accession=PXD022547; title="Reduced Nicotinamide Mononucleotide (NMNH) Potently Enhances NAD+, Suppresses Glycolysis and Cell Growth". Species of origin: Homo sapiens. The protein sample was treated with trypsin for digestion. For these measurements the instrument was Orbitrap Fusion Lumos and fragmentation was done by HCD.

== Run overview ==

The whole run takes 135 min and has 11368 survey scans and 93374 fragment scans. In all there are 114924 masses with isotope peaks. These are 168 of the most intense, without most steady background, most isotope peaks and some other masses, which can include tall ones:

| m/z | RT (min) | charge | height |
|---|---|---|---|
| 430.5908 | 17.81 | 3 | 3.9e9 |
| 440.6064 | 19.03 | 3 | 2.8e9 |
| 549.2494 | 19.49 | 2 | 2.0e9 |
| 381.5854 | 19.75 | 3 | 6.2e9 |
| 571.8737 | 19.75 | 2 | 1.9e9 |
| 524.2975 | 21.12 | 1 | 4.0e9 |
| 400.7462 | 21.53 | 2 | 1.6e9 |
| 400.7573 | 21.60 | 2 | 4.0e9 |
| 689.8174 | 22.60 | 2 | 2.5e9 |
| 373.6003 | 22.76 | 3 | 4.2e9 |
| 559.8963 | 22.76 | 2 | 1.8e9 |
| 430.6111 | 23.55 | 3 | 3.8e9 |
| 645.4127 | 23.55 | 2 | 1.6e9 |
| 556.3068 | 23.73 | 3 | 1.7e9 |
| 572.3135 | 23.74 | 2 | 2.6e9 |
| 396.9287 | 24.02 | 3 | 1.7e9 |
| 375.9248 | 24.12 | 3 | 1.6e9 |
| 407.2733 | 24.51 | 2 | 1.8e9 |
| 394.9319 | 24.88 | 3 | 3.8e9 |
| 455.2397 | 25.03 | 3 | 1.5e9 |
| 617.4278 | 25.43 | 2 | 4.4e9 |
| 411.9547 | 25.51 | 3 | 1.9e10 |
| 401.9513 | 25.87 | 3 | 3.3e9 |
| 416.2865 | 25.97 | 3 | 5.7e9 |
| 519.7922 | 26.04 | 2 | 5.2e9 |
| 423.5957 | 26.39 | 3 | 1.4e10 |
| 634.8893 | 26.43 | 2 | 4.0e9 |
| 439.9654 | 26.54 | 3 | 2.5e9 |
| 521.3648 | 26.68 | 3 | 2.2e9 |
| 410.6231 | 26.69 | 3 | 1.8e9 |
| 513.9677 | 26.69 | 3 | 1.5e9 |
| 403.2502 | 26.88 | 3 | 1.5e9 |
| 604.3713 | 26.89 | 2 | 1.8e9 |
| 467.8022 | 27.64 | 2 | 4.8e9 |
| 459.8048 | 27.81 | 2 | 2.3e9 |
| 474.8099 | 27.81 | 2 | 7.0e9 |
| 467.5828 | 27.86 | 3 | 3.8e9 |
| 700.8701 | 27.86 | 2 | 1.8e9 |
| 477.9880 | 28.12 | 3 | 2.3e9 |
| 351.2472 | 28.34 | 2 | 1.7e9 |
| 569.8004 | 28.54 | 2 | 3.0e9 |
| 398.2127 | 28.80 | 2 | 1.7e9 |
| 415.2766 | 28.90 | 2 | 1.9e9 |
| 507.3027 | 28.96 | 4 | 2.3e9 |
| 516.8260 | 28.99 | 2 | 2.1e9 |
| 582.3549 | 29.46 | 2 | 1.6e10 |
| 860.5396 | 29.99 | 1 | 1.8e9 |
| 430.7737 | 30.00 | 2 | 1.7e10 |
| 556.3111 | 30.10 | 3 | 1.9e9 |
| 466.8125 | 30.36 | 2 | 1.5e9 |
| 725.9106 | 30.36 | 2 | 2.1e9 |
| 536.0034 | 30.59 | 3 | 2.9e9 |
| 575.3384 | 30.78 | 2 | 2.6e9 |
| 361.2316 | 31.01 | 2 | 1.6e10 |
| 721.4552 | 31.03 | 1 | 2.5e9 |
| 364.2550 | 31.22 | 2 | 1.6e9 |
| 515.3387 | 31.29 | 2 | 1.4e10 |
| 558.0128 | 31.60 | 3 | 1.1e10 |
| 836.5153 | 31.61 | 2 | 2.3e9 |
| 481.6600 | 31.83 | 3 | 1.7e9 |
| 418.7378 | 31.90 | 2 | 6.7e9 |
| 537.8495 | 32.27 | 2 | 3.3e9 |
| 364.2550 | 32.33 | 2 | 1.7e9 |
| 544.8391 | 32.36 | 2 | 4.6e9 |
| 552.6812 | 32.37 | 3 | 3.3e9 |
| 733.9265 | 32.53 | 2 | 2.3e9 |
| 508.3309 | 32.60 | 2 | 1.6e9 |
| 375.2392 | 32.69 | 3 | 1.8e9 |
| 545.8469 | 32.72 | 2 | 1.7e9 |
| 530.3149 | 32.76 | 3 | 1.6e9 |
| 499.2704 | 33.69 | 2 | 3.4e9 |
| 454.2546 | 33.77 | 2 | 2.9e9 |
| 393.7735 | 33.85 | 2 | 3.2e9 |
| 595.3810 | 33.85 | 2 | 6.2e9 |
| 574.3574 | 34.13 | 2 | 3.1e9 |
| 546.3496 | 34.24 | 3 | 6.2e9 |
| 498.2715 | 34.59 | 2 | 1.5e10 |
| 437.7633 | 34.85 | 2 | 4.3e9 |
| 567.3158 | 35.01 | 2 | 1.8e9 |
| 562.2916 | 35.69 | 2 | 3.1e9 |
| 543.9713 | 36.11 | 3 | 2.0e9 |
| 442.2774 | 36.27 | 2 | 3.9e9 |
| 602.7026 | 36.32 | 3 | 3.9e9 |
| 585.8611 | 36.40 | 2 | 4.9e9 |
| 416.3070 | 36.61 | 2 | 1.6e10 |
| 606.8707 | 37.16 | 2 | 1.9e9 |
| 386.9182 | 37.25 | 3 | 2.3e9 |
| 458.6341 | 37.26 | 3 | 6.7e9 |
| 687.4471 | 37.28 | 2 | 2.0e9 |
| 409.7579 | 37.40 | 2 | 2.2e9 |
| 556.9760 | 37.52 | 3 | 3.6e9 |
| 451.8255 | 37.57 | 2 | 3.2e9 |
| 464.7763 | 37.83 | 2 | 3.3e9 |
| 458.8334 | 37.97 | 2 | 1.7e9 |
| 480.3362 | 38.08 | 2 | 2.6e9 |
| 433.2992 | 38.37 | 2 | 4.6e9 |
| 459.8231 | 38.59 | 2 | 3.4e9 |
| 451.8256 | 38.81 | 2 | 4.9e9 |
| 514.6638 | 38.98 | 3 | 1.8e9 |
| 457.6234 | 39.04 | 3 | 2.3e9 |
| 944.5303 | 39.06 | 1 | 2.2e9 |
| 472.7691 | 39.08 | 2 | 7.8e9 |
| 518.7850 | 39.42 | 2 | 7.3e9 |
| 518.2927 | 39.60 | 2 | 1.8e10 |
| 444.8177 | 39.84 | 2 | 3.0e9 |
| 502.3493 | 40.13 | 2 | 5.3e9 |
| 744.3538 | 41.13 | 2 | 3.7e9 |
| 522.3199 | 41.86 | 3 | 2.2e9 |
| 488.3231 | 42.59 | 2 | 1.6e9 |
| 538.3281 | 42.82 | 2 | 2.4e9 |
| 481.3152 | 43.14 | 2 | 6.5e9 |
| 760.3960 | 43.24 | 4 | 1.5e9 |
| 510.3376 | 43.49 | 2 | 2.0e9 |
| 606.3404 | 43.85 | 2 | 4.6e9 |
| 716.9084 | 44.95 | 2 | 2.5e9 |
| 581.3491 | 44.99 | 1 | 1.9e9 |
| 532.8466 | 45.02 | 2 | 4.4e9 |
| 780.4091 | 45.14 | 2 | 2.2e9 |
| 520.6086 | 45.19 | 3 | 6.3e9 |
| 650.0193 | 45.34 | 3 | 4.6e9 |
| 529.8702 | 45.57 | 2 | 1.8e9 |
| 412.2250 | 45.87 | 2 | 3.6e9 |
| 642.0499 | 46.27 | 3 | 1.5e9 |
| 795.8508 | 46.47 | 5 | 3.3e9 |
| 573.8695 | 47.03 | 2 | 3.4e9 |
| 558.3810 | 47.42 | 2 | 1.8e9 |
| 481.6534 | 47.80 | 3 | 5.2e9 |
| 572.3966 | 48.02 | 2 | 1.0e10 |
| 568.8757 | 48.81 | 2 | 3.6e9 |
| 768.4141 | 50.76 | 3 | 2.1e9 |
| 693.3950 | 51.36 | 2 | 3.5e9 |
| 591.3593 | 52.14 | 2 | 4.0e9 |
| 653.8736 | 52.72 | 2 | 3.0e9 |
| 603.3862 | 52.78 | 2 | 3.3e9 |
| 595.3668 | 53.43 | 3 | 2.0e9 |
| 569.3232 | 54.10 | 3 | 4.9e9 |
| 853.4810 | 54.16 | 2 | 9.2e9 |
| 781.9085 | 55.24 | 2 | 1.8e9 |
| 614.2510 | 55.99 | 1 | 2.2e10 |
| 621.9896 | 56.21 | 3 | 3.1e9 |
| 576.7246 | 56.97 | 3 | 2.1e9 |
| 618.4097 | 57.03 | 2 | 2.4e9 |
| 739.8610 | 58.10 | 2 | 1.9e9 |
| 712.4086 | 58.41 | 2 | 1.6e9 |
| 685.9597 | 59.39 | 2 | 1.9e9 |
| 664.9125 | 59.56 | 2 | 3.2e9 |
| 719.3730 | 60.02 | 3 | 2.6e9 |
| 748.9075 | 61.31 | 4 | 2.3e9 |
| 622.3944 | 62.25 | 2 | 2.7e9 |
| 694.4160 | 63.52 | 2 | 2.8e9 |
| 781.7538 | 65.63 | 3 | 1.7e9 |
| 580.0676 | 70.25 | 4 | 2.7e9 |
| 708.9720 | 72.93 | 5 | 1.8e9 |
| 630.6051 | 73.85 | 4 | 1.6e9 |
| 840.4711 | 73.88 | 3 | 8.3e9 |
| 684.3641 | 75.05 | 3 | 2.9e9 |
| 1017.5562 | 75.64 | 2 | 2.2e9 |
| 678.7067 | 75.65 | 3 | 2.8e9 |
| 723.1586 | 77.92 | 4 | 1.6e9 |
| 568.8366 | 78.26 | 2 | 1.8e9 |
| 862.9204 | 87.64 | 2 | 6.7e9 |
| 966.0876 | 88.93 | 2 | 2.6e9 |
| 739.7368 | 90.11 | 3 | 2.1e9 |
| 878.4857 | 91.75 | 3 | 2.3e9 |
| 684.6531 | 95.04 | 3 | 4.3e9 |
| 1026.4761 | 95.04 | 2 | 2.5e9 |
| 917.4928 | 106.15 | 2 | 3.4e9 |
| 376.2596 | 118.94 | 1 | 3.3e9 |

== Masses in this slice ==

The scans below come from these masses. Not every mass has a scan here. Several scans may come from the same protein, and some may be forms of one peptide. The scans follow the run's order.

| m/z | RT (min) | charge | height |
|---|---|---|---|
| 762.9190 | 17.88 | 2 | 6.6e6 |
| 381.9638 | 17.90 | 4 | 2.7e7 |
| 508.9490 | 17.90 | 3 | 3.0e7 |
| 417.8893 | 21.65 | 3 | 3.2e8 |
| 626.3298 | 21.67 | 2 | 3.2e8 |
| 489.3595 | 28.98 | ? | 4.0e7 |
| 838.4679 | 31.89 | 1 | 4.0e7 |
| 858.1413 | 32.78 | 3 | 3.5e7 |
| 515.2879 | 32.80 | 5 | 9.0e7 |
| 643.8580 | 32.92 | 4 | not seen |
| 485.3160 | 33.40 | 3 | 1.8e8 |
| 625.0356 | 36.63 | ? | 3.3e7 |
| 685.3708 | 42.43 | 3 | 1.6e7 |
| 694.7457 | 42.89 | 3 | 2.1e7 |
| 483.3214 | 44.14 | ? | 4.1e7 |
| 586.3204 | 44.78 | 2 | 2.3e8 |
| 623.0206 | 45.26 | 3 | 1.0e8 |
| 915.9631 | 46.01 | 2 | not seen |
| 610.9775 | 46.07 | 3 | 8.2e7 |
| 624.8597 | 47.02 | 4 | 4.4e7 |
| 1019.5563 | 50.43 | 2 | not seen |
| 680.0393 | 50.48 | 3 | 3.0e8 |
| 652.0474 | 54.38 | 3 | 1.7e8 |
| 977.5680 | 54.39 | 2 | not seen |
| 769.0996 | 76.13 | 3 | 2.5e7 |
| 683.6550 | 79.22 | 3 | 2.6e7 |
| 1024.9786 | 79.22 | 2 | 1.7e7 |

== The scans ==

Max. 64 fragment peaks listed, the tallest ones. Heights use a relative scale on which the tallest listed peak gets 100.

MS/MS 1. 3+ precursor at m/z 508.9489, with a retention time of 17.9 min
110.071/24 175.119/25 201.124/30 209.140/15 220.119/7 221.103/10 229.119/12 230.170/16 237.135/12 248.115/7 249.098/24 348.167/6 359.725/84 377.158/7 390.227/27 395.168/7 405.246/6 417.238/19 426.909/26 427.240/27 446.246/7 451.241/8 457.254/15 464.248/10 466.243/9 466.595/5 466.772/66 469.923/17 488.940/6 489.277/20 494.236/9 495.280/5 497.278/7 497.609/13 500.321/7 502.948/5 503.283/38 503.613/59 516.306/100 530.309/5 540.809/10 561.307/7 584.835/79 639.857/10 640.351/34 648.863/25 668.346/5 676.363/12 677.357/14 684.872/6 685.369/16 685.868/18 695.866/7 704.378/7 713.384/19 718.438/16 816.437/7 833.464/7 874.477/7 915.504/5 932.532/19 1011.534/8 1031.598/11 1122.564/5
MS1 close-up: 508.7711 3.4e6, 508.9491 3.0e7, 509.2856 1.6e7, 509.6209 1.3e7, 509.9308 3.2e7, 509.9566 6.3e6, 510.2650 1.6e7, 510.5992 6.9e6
Suggested sequence: VEQHVVDGK[+229.1629]ER (99%)
Protein: RNA-splicing ligase RtcB homolog (RTCB, Q9Y3I0)
Assignments: 516.306 -> y7^2, 359.725 -> y4^2, 584.835 -> y8^2, 466.772 -> y6^2, 640.351 -> y9-NH3^2, 201.124 -> a2, 390.227 -> y8^3, 175.119 -> y1, 648.863 -> y9^2, 110.071 -> immonium H, 713.384 -> y10^2, 417.238 -> y5^2, 932.532 -> y6, 718.438 -> y4, 230.170 -> whole tag, 209.140 -> internal-HV-CO, 229.119 -> b2, 237.135 -> internal-HV, 1031.598 -> y7, 639.857 -> y9-H2O^2, 494.236 -> b4, 466.243 -> a4, 704.378 -> y10-H2O^2, 395.168 -> internal-EQH, 377.158 -> internal-EQH-H2O, 833.464 -> y5, 816.437 -> y5-NH3, 502.948 -> precursor-H2O^3, 915.504 -> y6-NH3

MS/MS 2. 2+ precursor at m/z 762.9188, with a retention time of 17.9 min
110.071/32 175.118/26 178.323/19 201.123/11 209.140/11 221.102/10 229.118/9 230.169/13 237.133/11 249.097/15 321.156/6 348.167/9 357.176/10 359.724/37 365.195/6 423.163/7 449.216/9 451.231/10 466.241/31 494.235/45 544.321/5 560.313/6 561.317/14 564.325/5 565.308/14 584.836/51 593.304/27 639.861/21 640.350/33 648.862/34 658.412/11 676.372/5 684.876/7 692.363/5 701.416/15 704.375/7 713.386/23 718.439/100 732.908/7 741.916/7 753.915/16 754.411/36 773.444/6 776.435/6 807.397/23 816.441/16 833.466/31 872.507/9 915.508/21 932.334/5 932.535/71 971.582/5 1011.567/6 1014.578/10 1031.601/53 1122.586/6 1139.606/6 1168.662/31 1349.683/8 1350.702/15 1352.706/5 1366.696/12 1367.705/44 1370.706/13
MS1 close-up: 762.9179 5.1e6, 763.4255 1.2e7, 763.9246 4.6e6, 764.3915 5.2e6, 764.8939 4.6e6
The same neutral mass as scan 1, in a different charge state and at about the same time. Shared peaks include that scan's y1, y4, y5, y6, y7, y8^2, y9^2 and y10^2.
Suggested sequence: VEQHVVDGK[+229.1629]ER (99%)
Protein: RNA-splicing ligase RtcB homolog (RTCB, Q9Y3I0)
Assignments: 718.439 -> y4, 932.535 -> y6, 1031.601 -> y7, 584.836 -> y8^2, 494.235 -> b4, 754.411 -> precursor-NH3^2, 648.862 -> y9^2, 640.350 -> y9-NH3^2, 110.071 -> immonium H, 833.466 -> y5, 1168.662 -> y8, 466.241 -> a4, 593.304 -> b5, 175.118 -> y1, 713.386 -> y10^2, 807.397 -> b7, 915.508 -> y6-NH3, 639.861 -> y9-H2O^2, 816.441 -> y5-NH3, 753.915 -> precursor-H2O^2, 701.416 -> y4-NH3, 565.308 -> a5, 230.169 -> whole tag, 201.123 -> a2, 209.140 -> internal-HV-CO, 237.133 -> internal-HV, 1014.578 -> y7-NH3, 451.231 -> internal-HVVD, 357.176 -> b3, 229.118 -> b2, 704.375 -> y10-H2O^2, 365.195 -> internal-QHV

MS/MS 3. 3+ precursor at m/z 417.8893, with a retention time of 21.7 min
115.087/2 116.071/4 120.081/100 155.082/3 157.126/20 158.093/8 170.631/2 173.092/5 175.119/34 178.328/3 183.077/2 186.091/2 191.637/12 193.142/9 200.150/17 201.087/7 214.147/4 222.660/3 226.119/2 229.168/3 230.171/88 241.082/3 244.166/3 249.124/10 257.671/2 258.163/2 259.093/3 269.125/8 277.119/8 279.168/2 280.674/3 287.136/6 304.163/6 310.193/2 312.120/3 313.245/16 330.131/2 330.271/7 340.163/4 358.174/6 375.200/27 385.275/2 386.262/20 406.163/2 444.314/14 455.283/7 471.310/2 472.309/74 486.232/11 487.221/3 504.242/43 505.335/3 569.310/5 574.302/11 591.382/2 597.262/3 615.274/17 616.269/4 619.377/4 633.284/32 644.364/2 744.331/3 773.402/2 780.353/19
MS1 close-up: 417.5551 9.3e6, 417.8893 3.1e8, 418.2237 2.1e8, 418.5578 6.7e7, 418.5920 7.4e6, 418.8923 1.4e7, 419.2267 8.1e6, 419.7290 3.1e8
Suggested sequence: NK[+229.1629]FEEAER (99%)
Protein: Glucosidase 2 subunit beta (PRKCSH, P14314)
Assignments: 120.081 -> immonium F, 230.171 -> whole tag, 472.309 -> b2, 504.242 -> y4, 175.119 -> y1, 633.284 -> y5, 375.200 -> y3, 780.353 -> y6, 615.274 -> y5-H2O, 444.314 -> a2, 486.232 -> y4-H2O, 249.124 -> internal-FE-CO, 158.093 -> y1-NH3, 277.119 -> internal-FE, 455.283 -> b2-NH3, 201.087 -> internal-EA, 287.136 -> y2-NH3, 358.174 -> y3-NH3, 304.163 -> y2, 173.092 -> internal-EA-CO, 569.310 -> y7^2, 619.377 -> b3, 312.120 -> internal-EEA-H2O, 487.221 -> y4-NH3, 241.082 -> internal-EE-H2O, 505.335 -> internal-K[+229.1629]F, 259.093 -> internal-EE, 591.382 -> a3, 183.077 -> internal-EA-H2O, 406.163 -> internal-FEE, 310.193 -> b3^2, 330.131 -> internal-EEA

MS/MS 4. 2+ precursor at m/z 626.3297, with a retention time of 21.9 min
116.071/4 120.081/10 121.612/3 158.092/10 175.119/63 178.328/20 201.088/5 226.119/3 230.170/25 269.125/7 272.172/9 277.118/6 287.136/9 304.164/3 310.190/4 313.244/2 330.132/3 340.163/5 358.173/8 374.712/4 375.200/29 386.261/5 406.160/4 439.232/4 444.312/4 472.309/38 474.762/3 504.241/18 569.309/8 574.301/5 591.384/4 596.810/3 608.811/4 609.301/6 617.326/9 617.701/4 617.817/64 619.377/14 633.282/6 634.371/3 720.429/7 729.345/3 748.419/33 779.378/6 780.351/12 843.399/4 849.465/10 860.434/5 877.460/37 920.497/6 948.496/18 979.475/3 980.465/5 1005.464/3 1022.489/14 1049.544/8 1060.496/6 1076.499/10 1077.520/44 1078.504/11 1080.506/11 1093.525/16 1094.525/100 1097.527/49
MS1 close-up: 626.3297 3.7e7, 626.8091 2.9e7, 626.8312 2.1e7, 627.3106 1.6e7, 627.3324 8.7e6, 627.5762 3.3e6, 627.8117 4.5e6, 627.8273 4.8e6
Same neutral mass as scan 3, at another charge and at about the same time. The peaks in common include that scan's b3, y1, y2, y3, y4, y5, y6 and y7^2.
Suggested sequence: NK[+229.1629]FEEAER (99%)
Protein: Glucosidase 2 subunit beta (PRKCSH, P14314)
Assignments: 617.817 -> precursor-NH3^2, 175.119 -> y1, 472.309 -> b2, 877.460 -> b5, 748.419 -> b4, 375.200 -> y3, 230.170 -> whole tag, 948.496 -> b6, 504.241 -> y4, 619.377 -> b3, 780.351 -> y6, 158.092 -> y1-NH3, 849.465 -> a5, 120.081 -> immonium F, 617.326 -> precursor-H2O^2, 287.136 -> y2-NH3, 569.309 -> y7^2, 358.173 -> y3-NH3, 720.429 -> a4, 277.118 -> internal-FE, 633.282 -> y5, 201.088 -> internal-EA, 860.434 -> b5-NH3, 439.232 -> b5^2, 406.160 -> internal-FEE, 444.312 -> a2, 591.384 -> a3, 374.712 -> b4^2, 304.164 -> y2, 330.132 -> internal-EEA, 634.371 -> internal-K[+229.1629]FE

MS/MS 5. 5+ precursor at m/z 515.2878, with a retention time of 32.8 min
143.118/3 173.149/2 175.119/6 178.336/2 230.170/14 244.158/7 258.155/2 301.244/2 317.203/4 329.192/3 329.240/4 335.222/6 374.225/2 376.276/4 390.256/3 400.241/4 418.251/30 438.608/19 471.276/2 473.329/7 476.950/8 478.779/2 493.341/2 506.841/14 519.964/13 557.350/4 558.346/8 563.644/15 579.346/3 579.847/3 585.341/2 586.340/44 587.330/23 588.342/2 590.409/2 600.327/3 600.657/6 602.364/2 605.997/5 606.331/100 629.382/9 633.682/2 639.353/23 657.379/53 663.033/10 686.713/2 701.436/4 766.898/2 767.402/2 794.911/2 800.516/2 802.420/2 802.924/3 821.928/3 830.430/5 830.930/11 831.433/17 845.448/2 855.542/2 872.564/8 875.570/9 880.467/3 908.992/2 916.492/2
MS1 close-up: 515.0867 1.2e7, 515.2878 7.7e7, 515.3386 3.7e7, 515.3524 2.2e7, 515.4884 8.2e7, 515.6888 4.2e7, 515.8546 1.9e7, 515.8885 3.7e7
Suggested sequence: [+229.1629]-STPAAVGAMEDK[+229.1629]SAEHK[+229.1629]R (99%)
Protein: Testin (TES, Q9UGI8)
Assignments: 606.331 -> y12^3, 657.379 -> b5, 586.340 -> b4, 418.251 -> b2, 639.353 -> y13^3, 438.608 -> y7^3, 563.644 -> y10^3, 230.170 -> whole tag, 519.964 -> y9^3, 663.033 -> y14^3, 629.382 -> a5, 476.950 -> y8^3, 558.346 -> a4, 335.222 -> y3^2, 175.119 -> y1, 400.241 -> b2-H2O, 317.203 -> b1, 390.256 -> a2, 686.713 -> y15^3, 478.779 -> y6^2, 908.992 -> y12^2

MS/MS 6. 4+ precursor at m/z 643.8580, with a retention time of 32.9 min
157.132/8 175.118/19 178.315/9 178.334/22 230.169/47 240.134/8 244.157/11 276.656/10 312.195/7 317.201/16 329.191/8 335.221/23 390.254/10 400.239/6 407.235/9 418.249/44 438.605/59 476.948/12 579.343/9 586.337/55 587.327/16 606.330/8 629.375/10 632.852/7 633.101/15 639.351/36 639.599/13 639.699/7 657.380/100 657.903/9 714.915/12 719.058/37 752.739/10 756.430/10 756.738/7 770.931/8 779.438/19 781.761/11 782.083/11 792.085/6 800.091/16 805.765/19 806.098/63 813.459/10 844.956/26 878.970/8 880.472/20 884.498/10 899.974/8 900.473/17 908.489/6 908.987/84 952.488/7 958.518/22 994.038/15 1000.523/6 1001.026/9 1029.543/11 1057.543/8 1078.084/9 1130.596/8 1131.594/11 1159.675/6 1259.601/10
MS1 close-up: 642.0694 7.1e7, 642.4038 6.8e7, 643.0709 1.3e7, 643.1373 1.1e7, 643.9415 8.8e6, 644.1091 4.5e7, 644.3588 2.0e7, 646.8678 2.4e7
The same neutral mass as scan 5, in a different charge state and at about the same time. Recurring here: that scan's b5, y1, y3^2, y7^3, y8^3, y12^2, y12^3 and y13^3.
Suggested sequence: [+229.1629]-STPAAVGAMEDK[+229.1629]SAEHK[+229.1629]R (99%)
Protein: Testin (TES, Q9UGI8)
Assignments: 657.380 -> b5, 908.987 -> y12^2, 438.605 -> y7^3, 586.337 -> b4, 230.169 -> whole tag, 418.249 -> b2, 719.058 -> y16^3, 639.351 -> y13^3, 844.956 -> y10^2, 335.221 -> y3^2, 958.518 -> y13^2, 880.472 -> y11^2, 175.118 -> y1, 779.438 -> y9^2, 900.473 -> y12-NH3^2, 800.091 -> b17^3, 317.201 -> b1, 587.327 -> y11^3, 994.038 -> y14^2, 639.599 -> precursor-NH3^4, 476.948 -> y8^3, 714.915 -> y8^2, 1029.543 -> y15^2, 390.254 -> a2, 813.459 -> b7, 752.739 -> y17^3, 629.375 -> a5, 1259.601 -> b11, 884.498 -> b8, 1078.084 -> y16^2, 606.330 -> y12^3, 770.931 -> y9-NH3^2, 899.974 -> y12-H2O^2, 240.134 -> internal-PAA, 878.970 -> b14-H2O^2, 952.488 -> b15^2, 400.239 -> b2-H2O

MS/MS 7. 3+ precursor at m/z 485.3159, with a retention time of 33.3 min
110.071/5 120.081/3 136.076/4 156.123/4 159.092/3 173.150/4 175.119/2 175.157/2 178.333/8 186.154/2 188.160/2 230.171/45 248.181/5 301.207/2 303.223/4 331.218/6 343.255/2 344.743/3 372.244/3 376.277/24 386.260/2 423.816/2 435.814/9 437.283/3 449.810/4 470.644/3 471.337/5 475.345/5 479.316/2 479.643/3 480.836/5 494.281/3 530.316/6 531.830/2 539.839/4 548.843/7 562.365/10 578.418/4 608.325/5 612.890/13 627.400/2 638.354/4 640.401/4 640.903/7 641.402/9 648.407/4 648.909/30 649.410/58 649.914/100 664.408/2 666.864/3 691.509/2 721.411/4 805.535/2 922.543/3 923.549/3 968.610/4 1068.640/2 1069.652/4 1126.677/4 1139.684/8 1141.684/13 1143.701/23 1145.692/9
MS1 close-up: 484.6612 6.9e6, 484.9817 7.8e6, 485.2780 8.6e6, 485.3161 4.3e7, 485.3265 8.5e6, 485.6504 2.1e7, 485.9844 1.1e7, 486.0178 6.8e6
Suggested sequence: unassigned

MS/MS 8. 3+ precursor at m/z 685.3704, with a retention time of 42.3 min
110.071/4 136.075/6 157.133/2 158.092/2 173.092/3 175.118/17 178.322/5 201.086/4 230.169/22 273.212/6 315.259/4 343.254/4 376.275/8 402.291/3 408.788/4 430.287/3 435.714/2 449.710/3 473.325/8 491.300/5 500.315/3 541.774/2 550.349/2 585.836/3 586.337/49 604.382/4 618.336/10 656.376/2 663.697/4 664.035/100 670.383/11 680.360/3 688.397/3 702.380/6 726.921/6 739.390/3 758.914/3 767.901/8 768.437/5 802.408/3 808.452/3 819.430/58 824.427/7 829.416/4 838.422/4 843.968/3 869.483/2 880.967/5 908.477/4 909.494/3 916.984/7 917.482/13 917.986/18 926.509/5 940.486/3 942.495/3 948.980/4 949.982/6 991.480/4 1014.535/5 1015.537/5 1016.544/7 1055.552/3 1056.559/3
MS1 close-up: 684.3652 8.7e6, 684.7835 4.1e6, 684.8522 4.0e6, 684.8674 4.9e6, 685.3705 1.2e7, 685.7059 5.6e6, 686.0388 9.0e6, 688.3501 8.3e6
Suggested sequence: [+229.1629]-LSM[+15.9949]K[+229.1629]EGDPAIYAER (99%)
Protein: Testin (TES, Q9UGI8)
Assignments: 664.035 -> precursor-CH4SO^3, 819.430 -> y7, 230.169 -> whole tag, 175.118 -> y1, 618.336 -> b7^2, 702.380 -> b9^2, 136.075 -> immonium Y, 343.254 -> b1, 315.259 -> a1, 991.480 -> y9, 739.390 -> y11^2, 940.486 -> b13^2, 758.914 -> b10^2, 402.291 -> a2, 802.408 -> y7-NH3, 430.287 -> b2, 158.092 -> y1-NH3

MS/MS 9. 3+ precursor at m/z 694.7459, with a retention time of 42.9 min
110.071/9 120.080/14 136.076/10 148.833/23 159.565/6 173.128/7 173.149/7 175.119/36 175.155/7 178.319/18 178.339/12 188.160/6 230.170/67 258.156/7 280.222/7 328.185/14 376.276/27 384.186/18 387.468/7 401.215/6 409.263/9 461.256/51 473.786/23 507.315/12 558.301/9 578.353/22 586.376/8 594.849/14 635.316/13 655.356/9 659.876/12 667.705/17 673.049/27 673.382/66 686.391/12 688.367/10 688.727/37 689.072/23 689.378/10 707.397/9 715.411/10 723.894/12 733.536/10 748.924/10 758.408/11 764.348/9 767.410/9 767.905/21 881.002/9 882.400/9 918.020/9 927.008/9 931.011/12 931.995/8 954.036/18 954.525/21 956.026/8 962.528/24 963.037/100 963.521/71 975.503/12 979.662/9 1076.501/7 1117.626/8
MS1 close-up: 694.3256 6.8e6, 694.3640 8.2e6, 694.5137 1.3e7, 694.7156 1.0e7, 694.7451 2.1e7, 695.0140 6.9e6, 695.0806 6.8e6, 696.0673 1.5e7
Suggested sequence: EVK[+229.1629]EMEQFVK[+229.1629]K[+229.1629] (70%)
Protein: Testin (TES, Q9UGI8), if the peptide is right
Assignments: 230.170 -> whole tag, 376.276 -> y1, 689.072 -> precursor-NH3^3, 120.080 -> immonium F, 975.503 -> b6, 715.411 -> b4, 733.536 -> y2, 748.924 -> y8^2, 979.662 -> y4, 586.376 -> b3

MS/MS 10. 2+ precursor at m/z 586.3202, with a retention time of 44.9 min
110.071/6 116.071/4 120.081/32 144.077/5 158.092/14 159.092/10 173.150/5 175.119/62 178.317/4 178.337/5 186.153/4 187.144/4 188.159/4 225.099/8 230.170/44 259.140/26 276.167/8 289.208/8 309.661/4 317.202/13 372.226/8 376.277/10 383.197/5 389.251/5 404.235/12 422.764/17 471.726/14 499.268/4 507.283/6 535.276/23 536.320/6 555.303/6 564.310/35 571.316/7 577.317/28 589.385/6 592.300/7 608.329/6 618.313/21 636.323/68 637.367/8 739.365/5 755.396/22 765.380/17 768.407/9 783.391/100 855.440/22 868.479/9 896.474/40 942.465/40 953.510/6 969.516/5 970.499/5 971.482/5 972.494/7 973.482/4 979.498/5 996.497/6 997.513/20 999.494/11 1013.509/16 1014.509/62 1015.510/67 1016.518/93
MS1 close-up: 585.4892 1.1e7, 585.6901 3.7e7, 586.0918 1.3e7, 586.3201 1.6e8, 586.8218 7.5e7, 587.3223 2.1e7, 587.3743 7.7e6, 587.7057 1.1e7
Suggested sequence: [+229.1629]-SSMTFLTR (99%)
Protein: RNA-splicing ligase RtcB homolog (RTCB, Q9Y3I0)
Assignments: 783.391 -> b5, 636.323 -> b4, 175.119 -> y1, 230.170 -> whole tag, 896.474 -> b6, 120.081 -> immonium F, 577.317 -> precursor-H2O^2, 259.140 -> y2-NH3, 535.276 -> b3, 755.396 -> a5, 855.440 -> y7, 618.313 -> b4-H2O, 765.380 -> b5-H2O, 158.092 -> y1-NH3, 317.202 -> b1, 404.235 -> b2, 868.479 -> a6, 768.407 -> y6, 289.208 -> a1, 276.167 -> y2, 637.367 -> y5, 372.226 -> y3-NH3, 608.329 -> a4, 507.283 -> a3, 536.320 -> y4, 389.251 -> y3

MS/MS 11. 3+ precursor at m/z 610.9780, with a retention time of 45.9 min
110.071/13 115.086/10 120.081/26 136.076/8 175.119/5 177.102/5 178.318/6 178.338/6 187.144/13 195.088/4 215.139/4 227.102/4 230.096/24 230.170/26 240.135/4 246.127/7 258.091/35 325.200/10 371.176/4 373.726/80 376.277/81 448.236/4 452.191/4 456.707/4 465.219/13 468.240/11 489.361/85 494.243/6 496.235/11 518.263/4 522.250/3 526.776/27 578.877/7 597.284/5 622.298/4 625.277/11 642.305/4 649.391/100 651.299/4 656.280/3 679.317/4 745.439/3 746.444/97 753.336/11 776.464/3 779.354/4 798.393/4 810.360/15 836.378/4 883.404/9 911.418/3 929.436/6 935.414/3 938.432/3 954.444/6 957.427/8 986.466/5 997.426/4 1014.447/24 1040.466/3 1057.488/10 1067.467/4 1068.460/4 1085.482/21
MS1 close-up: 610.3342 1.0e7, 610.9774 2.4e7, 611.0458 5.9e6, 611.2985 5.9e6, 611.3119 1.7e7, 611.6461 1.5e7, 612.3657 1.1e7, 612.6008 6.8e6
Suggested sequence: MGLGHEQGFGAPC[+57.0215]LK[+229.1629] (99%)
Protein: Testin (TES, Q9UGI8)
Assignments: 649.391 -> y3, 746.444 -> y4, 489.361 -> y2, 376.277 -> y1, 373.726 -> y4^2, 258.091 -> internal-PC[+57.0215], 120.081 -> immonium F, 230.170 -> whole tag, 230.096 -> internal-PC[+57.0215]-CO, 1014.447 -> b10, 1085.482 -> b11, 810.360 -> b8, 110.071 -> immonium H, 625.277 -> b6, 496.235 -> b5, 753.336 -> b7, 468.240 -> a5, 1057.488 -> a11, 325.200 -> y3^2, 957.427 -> b9, 929.436 -> a9, 597.284 -> a6, 997.426 -> b10-NH3, 195.088 -> internal-GH, 1068.460 -> b11-NH3, 1067.467 -> b11-H2O, 371.176 -> internal-PC[+57.0215]L, 452.191 -> internal-GHEQ

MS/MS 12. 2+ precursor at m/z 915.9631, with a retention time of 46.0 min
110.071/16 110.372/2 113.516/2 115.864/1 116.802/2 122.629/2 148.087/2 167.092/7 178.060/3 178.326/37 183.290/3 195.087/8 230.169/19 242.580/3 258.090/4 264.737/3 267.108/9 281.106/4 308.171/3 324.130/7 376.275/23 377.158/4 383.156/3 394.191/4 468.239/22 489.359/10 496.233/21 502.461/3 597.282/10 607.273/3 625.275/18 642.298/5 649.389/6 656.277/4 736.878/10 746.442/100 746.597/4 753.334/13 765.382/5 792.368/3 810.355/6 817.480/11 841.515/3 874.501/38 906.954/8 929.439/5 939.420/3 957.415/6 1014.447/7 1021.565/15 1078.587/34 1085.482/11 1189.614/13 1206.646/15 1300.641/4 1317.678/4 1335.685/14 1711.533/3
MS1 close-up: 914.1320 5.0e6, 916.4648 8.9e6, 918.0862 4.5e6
The same neutral mass as scan 11, at another charge and at about the same time. Shared peaks include scan 11's b8, b9, b10, b11, y1, y2, y3 and y4.
Suggested sequence: MGLGHEQGFGAPC[+57.0215]LK[+229.1629] (99%)
Protein: Testin (TES, Q9UGI8)
Assignments: 746.442 -> y4, 874.501 -> y6, 1078.587 -> y8, 376.275 -> y1, 468.239 -> a5, 496.233 -> b5, 230.169 -> whole tag, 625.275 -> b6, 110.071 -> immonium H, 1206.646 -> y9, 1021.565 -> y7, 1335.685 -> y10, 753.334 -> b7, 1189.614 -> y9-NH3, 1085.482 -> b11, 817.480 -> y5, 489.359 -> y2, 597.282 -> a6, 736.878 -> y11^2, 267.108 -> internal-HE, 195.087 -> internal-GH, 906.954 -> precursor-H2O^2, 324.130 -> internal-GHE, 167.092 -> internal-GH-CO, 1014.447 -> b10, 649.389 -> y3, 957.415 -> b9, 810.355 -> b8, 765.382 -> y12^2, 258.090 -> internal-PC[+57.0215], 1317.678 -> y10-H2O, 939.420 -> b9-H2O, 308.171 -> internal-LGH

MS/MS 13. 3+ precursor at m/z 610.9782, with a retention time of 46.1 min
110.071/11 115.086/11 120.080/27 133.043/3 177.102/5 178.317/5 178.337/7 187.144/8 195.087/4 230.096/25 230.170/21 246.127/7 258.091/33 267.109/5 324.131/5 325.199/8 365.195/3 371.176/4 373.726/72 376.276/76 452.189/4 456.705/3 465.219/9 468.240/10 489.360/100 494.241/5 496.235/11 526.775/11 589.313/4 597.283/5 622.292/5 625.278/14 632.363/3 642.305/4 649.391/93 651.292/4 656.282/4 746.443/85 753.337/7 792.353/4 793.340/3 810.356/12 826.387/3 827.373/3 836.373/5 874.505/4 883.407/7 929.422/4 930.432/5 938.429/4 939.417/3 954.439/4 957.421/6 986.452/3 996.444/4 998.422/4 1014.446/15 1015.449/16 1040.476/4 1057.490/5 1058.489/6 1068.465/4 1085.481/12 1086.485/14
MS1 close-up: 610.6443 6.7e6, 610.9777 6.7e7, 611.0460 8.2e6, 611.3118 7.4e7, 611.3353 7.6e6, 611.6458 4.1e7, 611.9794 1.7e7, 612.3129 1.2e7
The same precursor as scan 11 and at about the same time. Recurring here: that scan's b10, b11, y1, y2, y3, y3^2, y4 and y4^2.
Suggested sequence: MGLGHEQGFGAPC[+57.0215]LK[+229.1629] (99%)
Protein: Testin (TES, Q9UGI8)
Assignments: 489.360 -> y2, 649.391 -> y3, 746.443 -> y4, 376.276 -> y1, 373.726 -> y4^2, 258.091 -> internal-PC[+57.0215], 120.080 -> immonium F, 230.096 -> internal-PC[+57.0215]-CO, 230.170 -> whole tag, 1015.449 -> b10 iso1, 1014.446 -> b10, 625.278 -> b6, 1086.485 -> b11 iso1, 1085.481 -> b11, 810.356 -> b8, 496.235 -> b5, 110.071 -> immonium H, 468.240 -> a5, 325.199 -> y3^2, 753.337 -> b7, 1058.489 -> a11 iso1, 957.421 -> b9, 324.131 -> internal-GHE, 597.283 -> a6, 1057.490 -> a11, 267.109 -> internal-HE, 1068.465 -> b11-NH3, 874.505 -> y6, 195.087 -> internal-GH, 452.189 -> internal-GHEQ, 371.176 -> internal-PC[+57.0215]L, 792.353 -> b8-H2O, 996.444 -> b10-H2O, 133.043 -> immonium C(cam), 939.417 -> b9-H2O, 365.195 -> internal-GLGH, 986.452 -> a10, 632.363 -> y3-NH3

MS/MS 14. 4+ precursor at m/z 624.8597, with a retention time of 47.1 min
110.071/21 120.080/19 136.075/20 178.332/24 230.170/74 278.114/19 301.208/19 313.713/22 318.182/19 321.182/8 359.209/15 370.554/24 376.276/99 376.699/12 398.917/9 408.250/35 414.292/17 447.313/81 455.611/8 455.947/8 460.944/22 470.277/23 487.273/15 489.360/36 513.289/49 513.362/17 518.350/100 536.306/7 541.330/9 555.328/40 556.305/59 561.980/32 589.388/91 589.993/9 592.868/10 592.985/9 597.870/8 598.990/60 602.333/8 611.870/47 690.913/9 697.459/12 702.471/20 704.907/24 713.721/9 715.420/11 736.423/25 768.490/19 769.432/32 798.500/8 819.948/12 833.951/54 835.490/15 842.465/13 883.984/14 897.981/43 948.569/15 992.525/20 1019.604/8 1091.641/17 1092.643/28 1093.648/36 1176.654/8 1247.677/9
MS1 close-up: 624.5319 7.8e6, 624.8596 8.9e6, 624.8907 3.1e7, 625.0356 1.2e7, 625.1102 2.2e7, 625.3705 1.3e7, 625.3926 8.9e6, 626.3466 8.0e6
Suggested sequence: [+229.1629]-EQHQK[+229.1629]LWEEQLAAAK[+229.1629] (99%)
Protein: Glucosidase 2 subunit beta (PRKCSH, P14314)
Assignments: 518.350 -> y3, 376.276 -> y1, 589.388 -> y4, 447.313 -> y2, 230.170 -> whole tag, 598.990 -> b10^3, 556.305 -> b9^3, 833.951 -> b9^2, 513.289 -> b8^3, 611.870 -> b6^2, 897.981 -> b10^2, 555.328 -> b5^2, 408.250 -> b6^3, 769.432 -> b8^2, 704.907 -> b7^2, 370.554 -> b5^3, 470.277 -> b7^3, 110.071 -> immonium H, 702.471 -> y5, 1091.641 -> b5-H2O, 359.209 -> b1, 487.273 -> b2, 376.699 -> b4^2

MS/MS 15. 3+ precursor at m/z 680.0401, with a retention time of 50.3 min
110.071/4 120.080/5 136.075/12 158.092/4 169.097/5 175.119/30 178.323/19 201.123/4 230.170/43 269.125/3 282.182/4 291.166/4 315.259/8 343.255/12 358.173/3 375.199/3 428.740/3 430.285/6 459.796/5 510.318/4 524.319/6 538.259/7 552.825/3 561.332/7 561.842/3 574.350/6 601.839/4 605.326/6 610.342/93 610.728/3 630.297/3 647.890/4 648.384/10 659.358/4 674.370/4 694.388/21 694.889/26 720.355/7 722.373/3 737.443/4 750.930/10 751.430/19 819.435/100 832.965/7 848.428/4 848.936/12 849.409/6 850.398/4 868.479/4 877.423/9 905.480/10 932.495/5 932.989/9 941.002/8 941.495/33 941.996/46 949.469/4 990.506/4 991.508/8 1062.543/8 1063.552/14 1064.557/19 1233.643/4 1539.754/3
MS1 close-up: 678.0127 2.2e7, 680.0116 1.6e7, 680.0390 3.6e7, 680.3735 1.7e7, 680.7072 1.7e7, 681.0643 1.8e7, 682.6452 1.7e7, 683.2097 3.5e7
Compared with scan 8, this peptide measures about 15.99 Da lighter. Recurring here: that scan's b1, b2, y1 and y7. Shifted by that mass, divided by the ion's charge: that scan's b7^2 to 610.342, b9^2 to 694.388, b10^2 to 750.930, b13^2 to 932.495.
Suggested sequence: [+229.1629]-LSMK[+229.1629]EGDPAIYAER (99%)
Protein: Testin (TES, Q9UGI8)
Assignments: 819.435 -> y7, 610.342 -> b7^2, 230.170 -> whole tag, 175.119 -> y1, 694.889 -> b9^2 iso1, 694.388 -> b9^2, 136.075 -> immonium Y, 343.255 -> b1, 750.930 -> b10^2, 932.989 -> b13^2 iso1, 315.259 -> a1, 538.259 -> y4, 561.332 -> b3, 430.285 -> b2, 524.319 -> b5^2, 932.495 -> b13^2, 459.796 -> b4^2, 169.097 -> internal-PA, 282.182 -> internal-PAI, 848.428 -> y13^2, 674.370 -> precursor-NH3^3, 601.839 -> b7-NH3^2, 158.092 -> y1-NH3, 659.358 -> internal-K[+229.1629]EGD, 375.199 -> y3, 358.173 -> y3-NH3, 722.373 -> y6, 552.825 -> b6^2

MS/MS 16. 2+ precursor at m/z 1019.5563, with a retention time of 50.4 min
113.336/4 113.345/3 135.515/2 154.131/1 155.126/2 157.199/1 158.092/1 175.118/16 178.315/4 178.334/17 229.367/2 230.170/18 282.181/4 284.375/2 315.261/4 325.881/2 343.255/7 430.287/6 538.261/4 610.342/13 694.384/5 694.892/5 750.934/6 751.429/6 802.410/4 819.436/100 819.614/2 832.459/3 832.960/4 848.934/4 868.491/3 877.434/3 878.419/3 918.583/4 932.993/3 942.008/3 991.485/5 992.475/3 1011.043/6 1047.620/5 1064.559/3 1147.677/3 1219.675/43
Same neutral mass as scan 15, at another charge and at about the same time. The peaks in common include that scan's b1, b2, b7^2, b9^2, b10^2, y1, y4 and y7.
Suggested sequence: [+229.1629]-LSMK[+229.1629]EGDPAIYAER (99%)
Protein: Testin (TES, Q9UGI8)
Assignments: 819.436 -> y7, 1219.675 -> b7, 230.170 -> whole tag, 175.118 -> y1, 610.342 -> b7^2, 343.255 -> b1, 751.429 -> b10^2 iso1, 1011.043 -> precursor-NH3^2, 750.934 -> b10^2, 430.287 -> b2, 694.892 -> b9^2 iso1, 991.485 -> y9, 694.384 -> b9^2, 1047.620 -> b5, 918.583 -> b4, 802.410 -> y7-NH3, 832.960 -> b11^2 iso1, 315.261 -> a1, 538.261 -> y4, 282.181 -> internal-PAI, 832.459 -> b11^2, 158.092 -> y1-NH3

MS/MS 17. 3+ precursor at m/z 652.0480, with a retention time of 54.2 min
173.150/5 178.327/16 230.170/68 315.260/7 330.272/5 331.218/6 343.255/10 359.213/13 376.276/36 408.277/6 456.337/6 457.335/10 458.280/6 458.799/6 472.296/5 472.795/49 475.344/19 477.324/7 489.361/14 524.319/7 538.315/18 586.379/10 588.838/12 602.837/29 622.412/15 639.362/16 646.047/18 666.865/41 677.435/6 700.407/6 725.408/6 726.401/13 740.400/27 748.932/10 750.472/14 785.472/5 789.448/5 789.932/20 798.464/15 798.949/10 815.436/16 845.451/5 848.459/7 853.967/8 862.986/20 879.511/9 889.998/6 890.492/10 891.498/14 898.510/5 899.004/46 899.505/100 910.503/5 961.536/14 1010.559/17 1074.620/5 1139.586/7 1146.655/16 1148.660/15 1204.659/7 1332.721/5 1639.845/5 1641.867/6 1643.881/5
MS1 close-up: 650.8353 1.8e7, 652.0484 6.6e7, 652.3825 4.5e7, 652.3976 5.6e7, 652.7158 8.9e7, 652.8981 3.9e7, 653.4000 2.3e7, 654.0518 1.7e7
Suggested sequence: [+229.1629]-EVK[+229.1629]EMEQFVK[+229.1629] (99%)
Protein: Testin (TES, Q9UGI8)
Assignments: 230.170 -> whole tag, 472.795 -> b4^2, 666.865 -> b7^2, 376.276 -> y1, 602.837 -> b6^2, 740.400 -> b8^2, 789.932 -> b9^2, 475.344 -> y2, 538.315 -> b5^2, 646.047 -> precursor-H2O^3, 1010.559 -> y6, 798.464 -> y9^2, 622.412 -> y3, 750.472 -> y4, 359.213 -> b1, 586.379 -> internal-VK[+229.1629]E, 748.932 -> y8^2, 457.335 -> y2-H2O, 879.511 -> y5, 1204.659 -> b6, 1139.586 -> y7, 331.218 -> a1, 408.277 -> b3^2, 458.280 -> b2, 1332.721 -> b7

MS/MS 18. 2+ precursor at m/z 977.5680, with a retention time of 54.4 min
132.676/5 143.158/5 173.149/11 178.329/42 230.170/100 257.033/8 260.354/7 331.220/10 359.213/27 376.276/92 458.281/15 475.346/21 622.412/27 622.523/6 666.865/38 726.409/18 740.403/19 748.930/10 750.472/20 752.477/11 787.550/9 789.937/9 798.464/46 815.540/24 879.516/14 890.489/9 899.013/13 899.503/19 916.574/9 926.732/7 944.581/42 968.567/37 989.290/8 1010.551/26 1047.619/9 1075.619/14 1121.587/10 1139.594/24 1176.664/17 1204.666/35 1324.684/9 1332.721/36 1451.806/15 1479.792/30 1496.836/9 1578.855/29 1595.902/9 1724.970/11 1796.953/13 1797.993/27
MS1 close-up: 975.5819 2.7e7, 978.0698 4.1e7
The same neutral mass as scan 17, in a different charge state and at about the same time. The peaks in common include that scan's y2, y3, y4, y5, y6, y7, y8^2 and y9^2.
Suggested sequence: [+229.1629]-EVK[+229.1629]EMEQFVK[+229.1629] (99%)
Protein: Testin (TES, Q9UGI8)
Assignments: 230.170 -> whole tag, 376.276 -> y1, 798.464 -> y9^2, 944.581 -> b4, 666.865 -> b7^2, 968.567 -> precursor-H2O^2, 1332.721 -> b7, 1204.666 -> b6, 1479.792 -> b8, 1578.855 -> b9, 359.213 -> b1, 622.412 -> y3, 1010.551 -> y6, 1139.594 -> y7, 815.540 -> b3, 475.346 -> y2, 750.472 -> y4, 740.403 -> b8^2, 1176.664 -> a6, 458.281 -> b2, 879.516 -> y5, 1075.619 -> b5, 331.220 -> a1, 748.930 -> y8^2, 1121.587 -> y7-H2O, 789.937 -> b9^2, 787.550 -> a3

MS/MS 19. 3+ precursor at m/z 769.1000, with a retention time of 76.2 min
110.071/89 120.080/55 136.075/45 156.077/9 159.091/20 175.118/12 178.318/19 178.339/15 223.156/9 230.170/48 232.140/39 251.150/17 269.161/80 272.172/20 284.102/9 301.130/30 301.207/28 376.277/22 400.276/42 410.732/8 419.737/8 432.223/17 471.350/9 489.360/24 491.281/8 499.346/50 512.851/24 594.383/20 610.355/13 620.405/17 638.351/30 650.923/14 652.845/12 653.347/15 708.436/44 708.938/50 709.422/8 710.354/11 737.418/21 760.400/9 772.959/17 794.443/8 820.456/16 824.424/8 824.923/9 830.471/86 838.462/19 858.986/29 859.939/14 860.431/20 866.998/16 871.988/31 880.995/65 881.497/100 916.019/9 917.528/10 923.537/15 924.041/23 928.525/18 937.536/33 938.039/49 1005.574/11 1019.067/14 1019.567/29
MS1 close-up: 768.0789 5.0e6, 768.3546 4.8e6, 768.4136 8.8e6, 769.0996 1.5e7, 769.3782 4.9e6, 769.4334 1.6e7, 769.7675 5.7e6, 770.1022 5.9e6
Suggested sequence: [+229.1629]-AVVPAK[+229.1629]YLDEDTIYHL (99%)
Protein: S-adenosylmethionine synthase isoform type-2 (MAT2A, P31153)
Assignments: 881.497 -> b12^2 iso1, 110.071 -> immonium H, 830.471 -> b11^2, 269.161 -> y2, 880.995 -> b12^2, 708.938 -> b9^2 iso1, 499.346 -> b3, 938.039 -> b13^2 iso1, 230.170 -> whole tag, 136.075 -> immonium Y, 708.436 -> b9^2, 400.276 -> b2, 937.536 -> b13^2, 871.988 -> b12-H2O^2, 301.130 -> internal-YH, 1019.567 -> b14^2 iso1, 301.207 -> b1, 512.851 -> b6^2, 594.383 -> b7^2, 928.525 -> b13-H2O^2, 432.223 -> y3, 251.150 -> y2-H2O, 772.959 -> b10^2, 650.923 -> b8^2, 1019.067 -> b14^2, 917.528 -> internal-PAK[+229.1629]YLD, 471.350 -> a3

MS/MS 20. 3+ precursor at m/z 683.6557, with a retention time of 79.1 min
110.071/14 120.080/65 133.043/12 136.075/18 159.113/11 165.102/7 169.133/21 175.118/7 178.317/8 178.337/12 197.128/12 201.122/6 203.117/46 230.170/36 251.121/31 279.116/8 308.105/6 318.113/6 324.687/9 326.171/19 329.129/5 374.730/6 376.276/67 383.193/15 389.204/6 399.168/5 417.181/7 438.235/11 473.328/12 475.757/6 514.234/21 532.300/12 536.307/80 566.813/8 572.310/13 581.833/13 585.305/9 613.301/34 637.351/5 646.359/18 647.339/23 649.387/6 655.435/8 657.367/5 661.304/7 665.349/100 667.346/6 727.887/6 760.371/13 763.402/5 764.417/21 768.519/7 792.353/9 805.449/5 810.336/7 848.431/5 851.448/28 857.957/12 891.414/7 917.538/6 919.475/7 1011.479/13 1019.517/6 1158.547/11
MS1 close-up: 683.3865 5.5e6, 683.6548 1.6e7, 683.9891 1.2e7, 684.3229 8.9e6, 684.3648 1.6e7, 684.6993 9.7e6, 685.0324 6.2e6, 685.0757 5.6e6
Suggested sequence: FMPVEGMVFC[+57.0215]SVEC[+57.0215]K[+229.1629] (99%)
Protein: Testin (TES, Q9UGI8)
Assignments: 665.349 -> y3, 536.307 -> y2, 376.276 -> y1, 120.080 -> immonium F, 230.170 -> whole tag, 613.301 -> internal-PVEGMV, 251.121 -> a2, 851.448 -> y5, 647.339 -> y3-H2O, 169.133 -> internal-PV-CO, 764.417 -> y4, 514.234 -> internal-PVEGM, 326.171 -> internal-PVE, 383.193 -> internal-PVEG, 1011.479 -> y6, 197.128 -> internal-PV, 133.043 -> immonium C(cam), 1158.547 -> y7, 279.116 -> b2, 417.181 -> internal-VEGM, 661.304 -> b6, 891.414 -> b8, 318.113 -> internal-EGM, 308.105 -> internal-FC[+57.0215]

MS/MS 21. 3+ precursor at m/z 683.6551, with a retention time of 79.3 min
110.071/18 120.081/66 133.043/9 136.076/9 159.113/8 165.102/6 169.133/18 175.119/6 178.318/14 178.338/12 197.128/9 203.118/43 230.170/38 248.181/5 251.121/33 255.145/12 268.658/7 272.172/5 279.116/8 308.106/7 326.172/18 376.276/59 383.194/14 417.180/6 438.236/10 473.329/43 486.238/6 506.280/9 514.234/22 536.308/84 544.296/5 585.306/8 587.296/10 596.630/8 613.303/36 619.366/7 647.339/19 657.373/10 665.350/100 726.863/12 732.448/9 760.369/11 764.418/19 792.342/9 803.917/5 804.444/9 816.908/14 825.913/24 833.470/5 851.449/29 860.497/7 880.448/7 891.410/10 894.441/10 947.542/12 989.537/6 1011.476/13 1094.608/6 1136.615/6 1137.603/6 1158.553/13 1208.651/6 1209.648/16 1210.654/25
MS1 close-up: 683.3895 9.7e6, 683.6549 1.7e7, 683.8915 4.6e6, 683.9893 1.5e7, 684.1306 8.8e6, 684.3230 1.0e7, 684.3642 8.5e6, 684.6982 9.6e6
Same precursor as scan 20 and at about the same time. Recurring here: scan 20's b8, y1, y2, y3, y4, y5, y6 and y7.
Suggested sequence: FMPVEGMVFC[+57.0215]SVEC[+57.0215]K[+229.1629] (99%)
Protein: Testin (TES, Q9UGI8)
Assignments: 665.350 -> y3, 536.308 -> y2, 120.081 -> immonium F, 376.276 -> y1, 230.170 -> whole tag, 613.303 -> internal-PVEGMV, 251.121 -> a2, 851.449 -> y5, 514.234 -> internal-PVEGM, 764.418 -> y4, 647.339 -> y3-H2O, 326.172 -> internal-PVE, 169.133 -> internal-PV-CO, 383.194 -> internal-PVEG, 1158.553 -> y7, 1011.476 -> y6, 891.410 -> b8, 197.128 -> internal-PV, 133.043 -> immonium C(cam), 792.342 -> b7, 279.116 -> b2, 268.658 -> y2^2, 308.106 -> internal-FC[+57.0215], 417.180 -> internal-VEGM

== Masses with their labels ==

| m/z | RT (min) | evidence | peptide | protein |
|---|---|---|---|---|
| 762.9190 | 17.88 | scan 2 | VEQHVVDGK[+229.1629]ER | RTCB |
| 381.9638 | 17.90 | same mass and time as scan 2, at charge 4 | VEQHVVDGK[+229.1629]ER | RTCB |
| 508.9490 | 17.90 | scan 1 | VEQHVVDGK[+229.1629]ER | RTCB |
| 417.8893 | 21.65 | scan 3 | NK[+229.1629]FEEAER | PRKCSH |
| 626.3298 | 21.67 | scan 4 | NK[+229.1629]FEEAER | PRKCSH |
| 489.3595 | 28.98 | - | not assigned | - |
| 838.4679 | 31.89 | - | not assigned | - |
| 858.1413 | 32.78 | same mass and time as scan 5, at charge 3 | [+229.1629]-STPAAVGAMEDK[+229.1629]SAEHK[+229.1629]R | TES |
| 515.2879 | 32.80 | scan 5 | [+229.1629]-STPAAVGAMEDK[+229.1629]SAEHK[+229.1629]R | TES |
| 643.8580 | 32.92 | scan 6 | [+229.1629]-STPAAVGAMEDK[+229.1629]SAEHK[+229.1629]R | TES |
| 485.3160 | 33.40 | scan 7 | not assigned | - |
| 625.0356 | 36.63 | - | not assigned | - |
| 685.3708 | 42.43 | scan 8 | [+229.1629]-LSM[+15.9949]K[+229.1629]EGDPAIYAER | TES |
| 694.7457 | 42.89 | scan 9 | EVK[+229.1629]EMEQFVK[+229.1629]K[+229.1629] (uncertain) | TES, if the peptide is right |
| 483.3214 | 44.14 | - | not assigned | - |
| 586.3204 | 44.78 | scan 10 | [+229.1629]-SSMTFLTR | RTCB |
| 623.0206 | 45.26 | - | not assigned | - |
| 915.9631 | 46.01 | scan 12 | MGLGHEQGFGAPC[+57.0215]LK[+229.1629] | TES |
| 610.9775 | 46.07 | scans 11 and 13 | MGLGHEQGFGAPC[+57.0215]LK[+229.1629] | TES |
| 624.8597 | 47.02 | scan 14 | [+229.1629]-EQHQK[+229.1629]LWEEQLAAAK[+229.1629] | PRKCSH |
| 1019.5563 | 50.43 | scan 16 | [+229.1629]-LSMK[+229.1629]EGDPAIYAER | TES |
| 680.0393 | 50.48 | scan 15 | [+229.1629]-LSMK[+229.1629]EGDPAIYAER | TES |
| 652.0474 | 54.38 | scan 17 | [+229.1629]-EVK[+229.1629]EMEQFVK[+229.1629] | TES |
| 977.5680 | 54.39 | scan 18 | [+229.1629]-EVK[+229.1629]EMEQFVK[+229.1629] | TES |
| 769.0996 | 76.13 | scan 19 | [+229.1629]-AVVPAK[+229.1629]YLDEDTIYHL | MAT2A |
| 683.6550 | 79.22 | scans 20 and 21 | FMPVEGMVFC[+57.0215]SVEC[+57.0215]K[+229.1629] | TES |
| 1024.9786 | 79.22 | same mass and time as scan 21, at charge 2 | FMPVEGMVFC[+57.0215]SVEC[+57.0215]K[+229.1629] | TES |

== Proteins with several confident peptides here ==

- Scans 1, 2 and 10: 2 peptides of RNA-splicing ligase RtcB homolog (RTCB, Q9Y3I0). These scans cover residues 322-329 and 358-368 of its 505 residues.
- Scans 3, 4 and 14: 2 peptides of Glucosidase 2 subunit beta (PRKCSH, P14314). These scans cover residues 192-206 and 375-382 of its 528 residues.
- Scans 5, 6, 8, 11, 12, 13, 15, 16, 17, 18, 20 and 21: 5 peptides of Testin (TES, Q9UGI8). These scans cover residues 10-24, 171-180, 214-231, 241-254 and 403-417 of its 421 residues. Scan 9 may belong here too.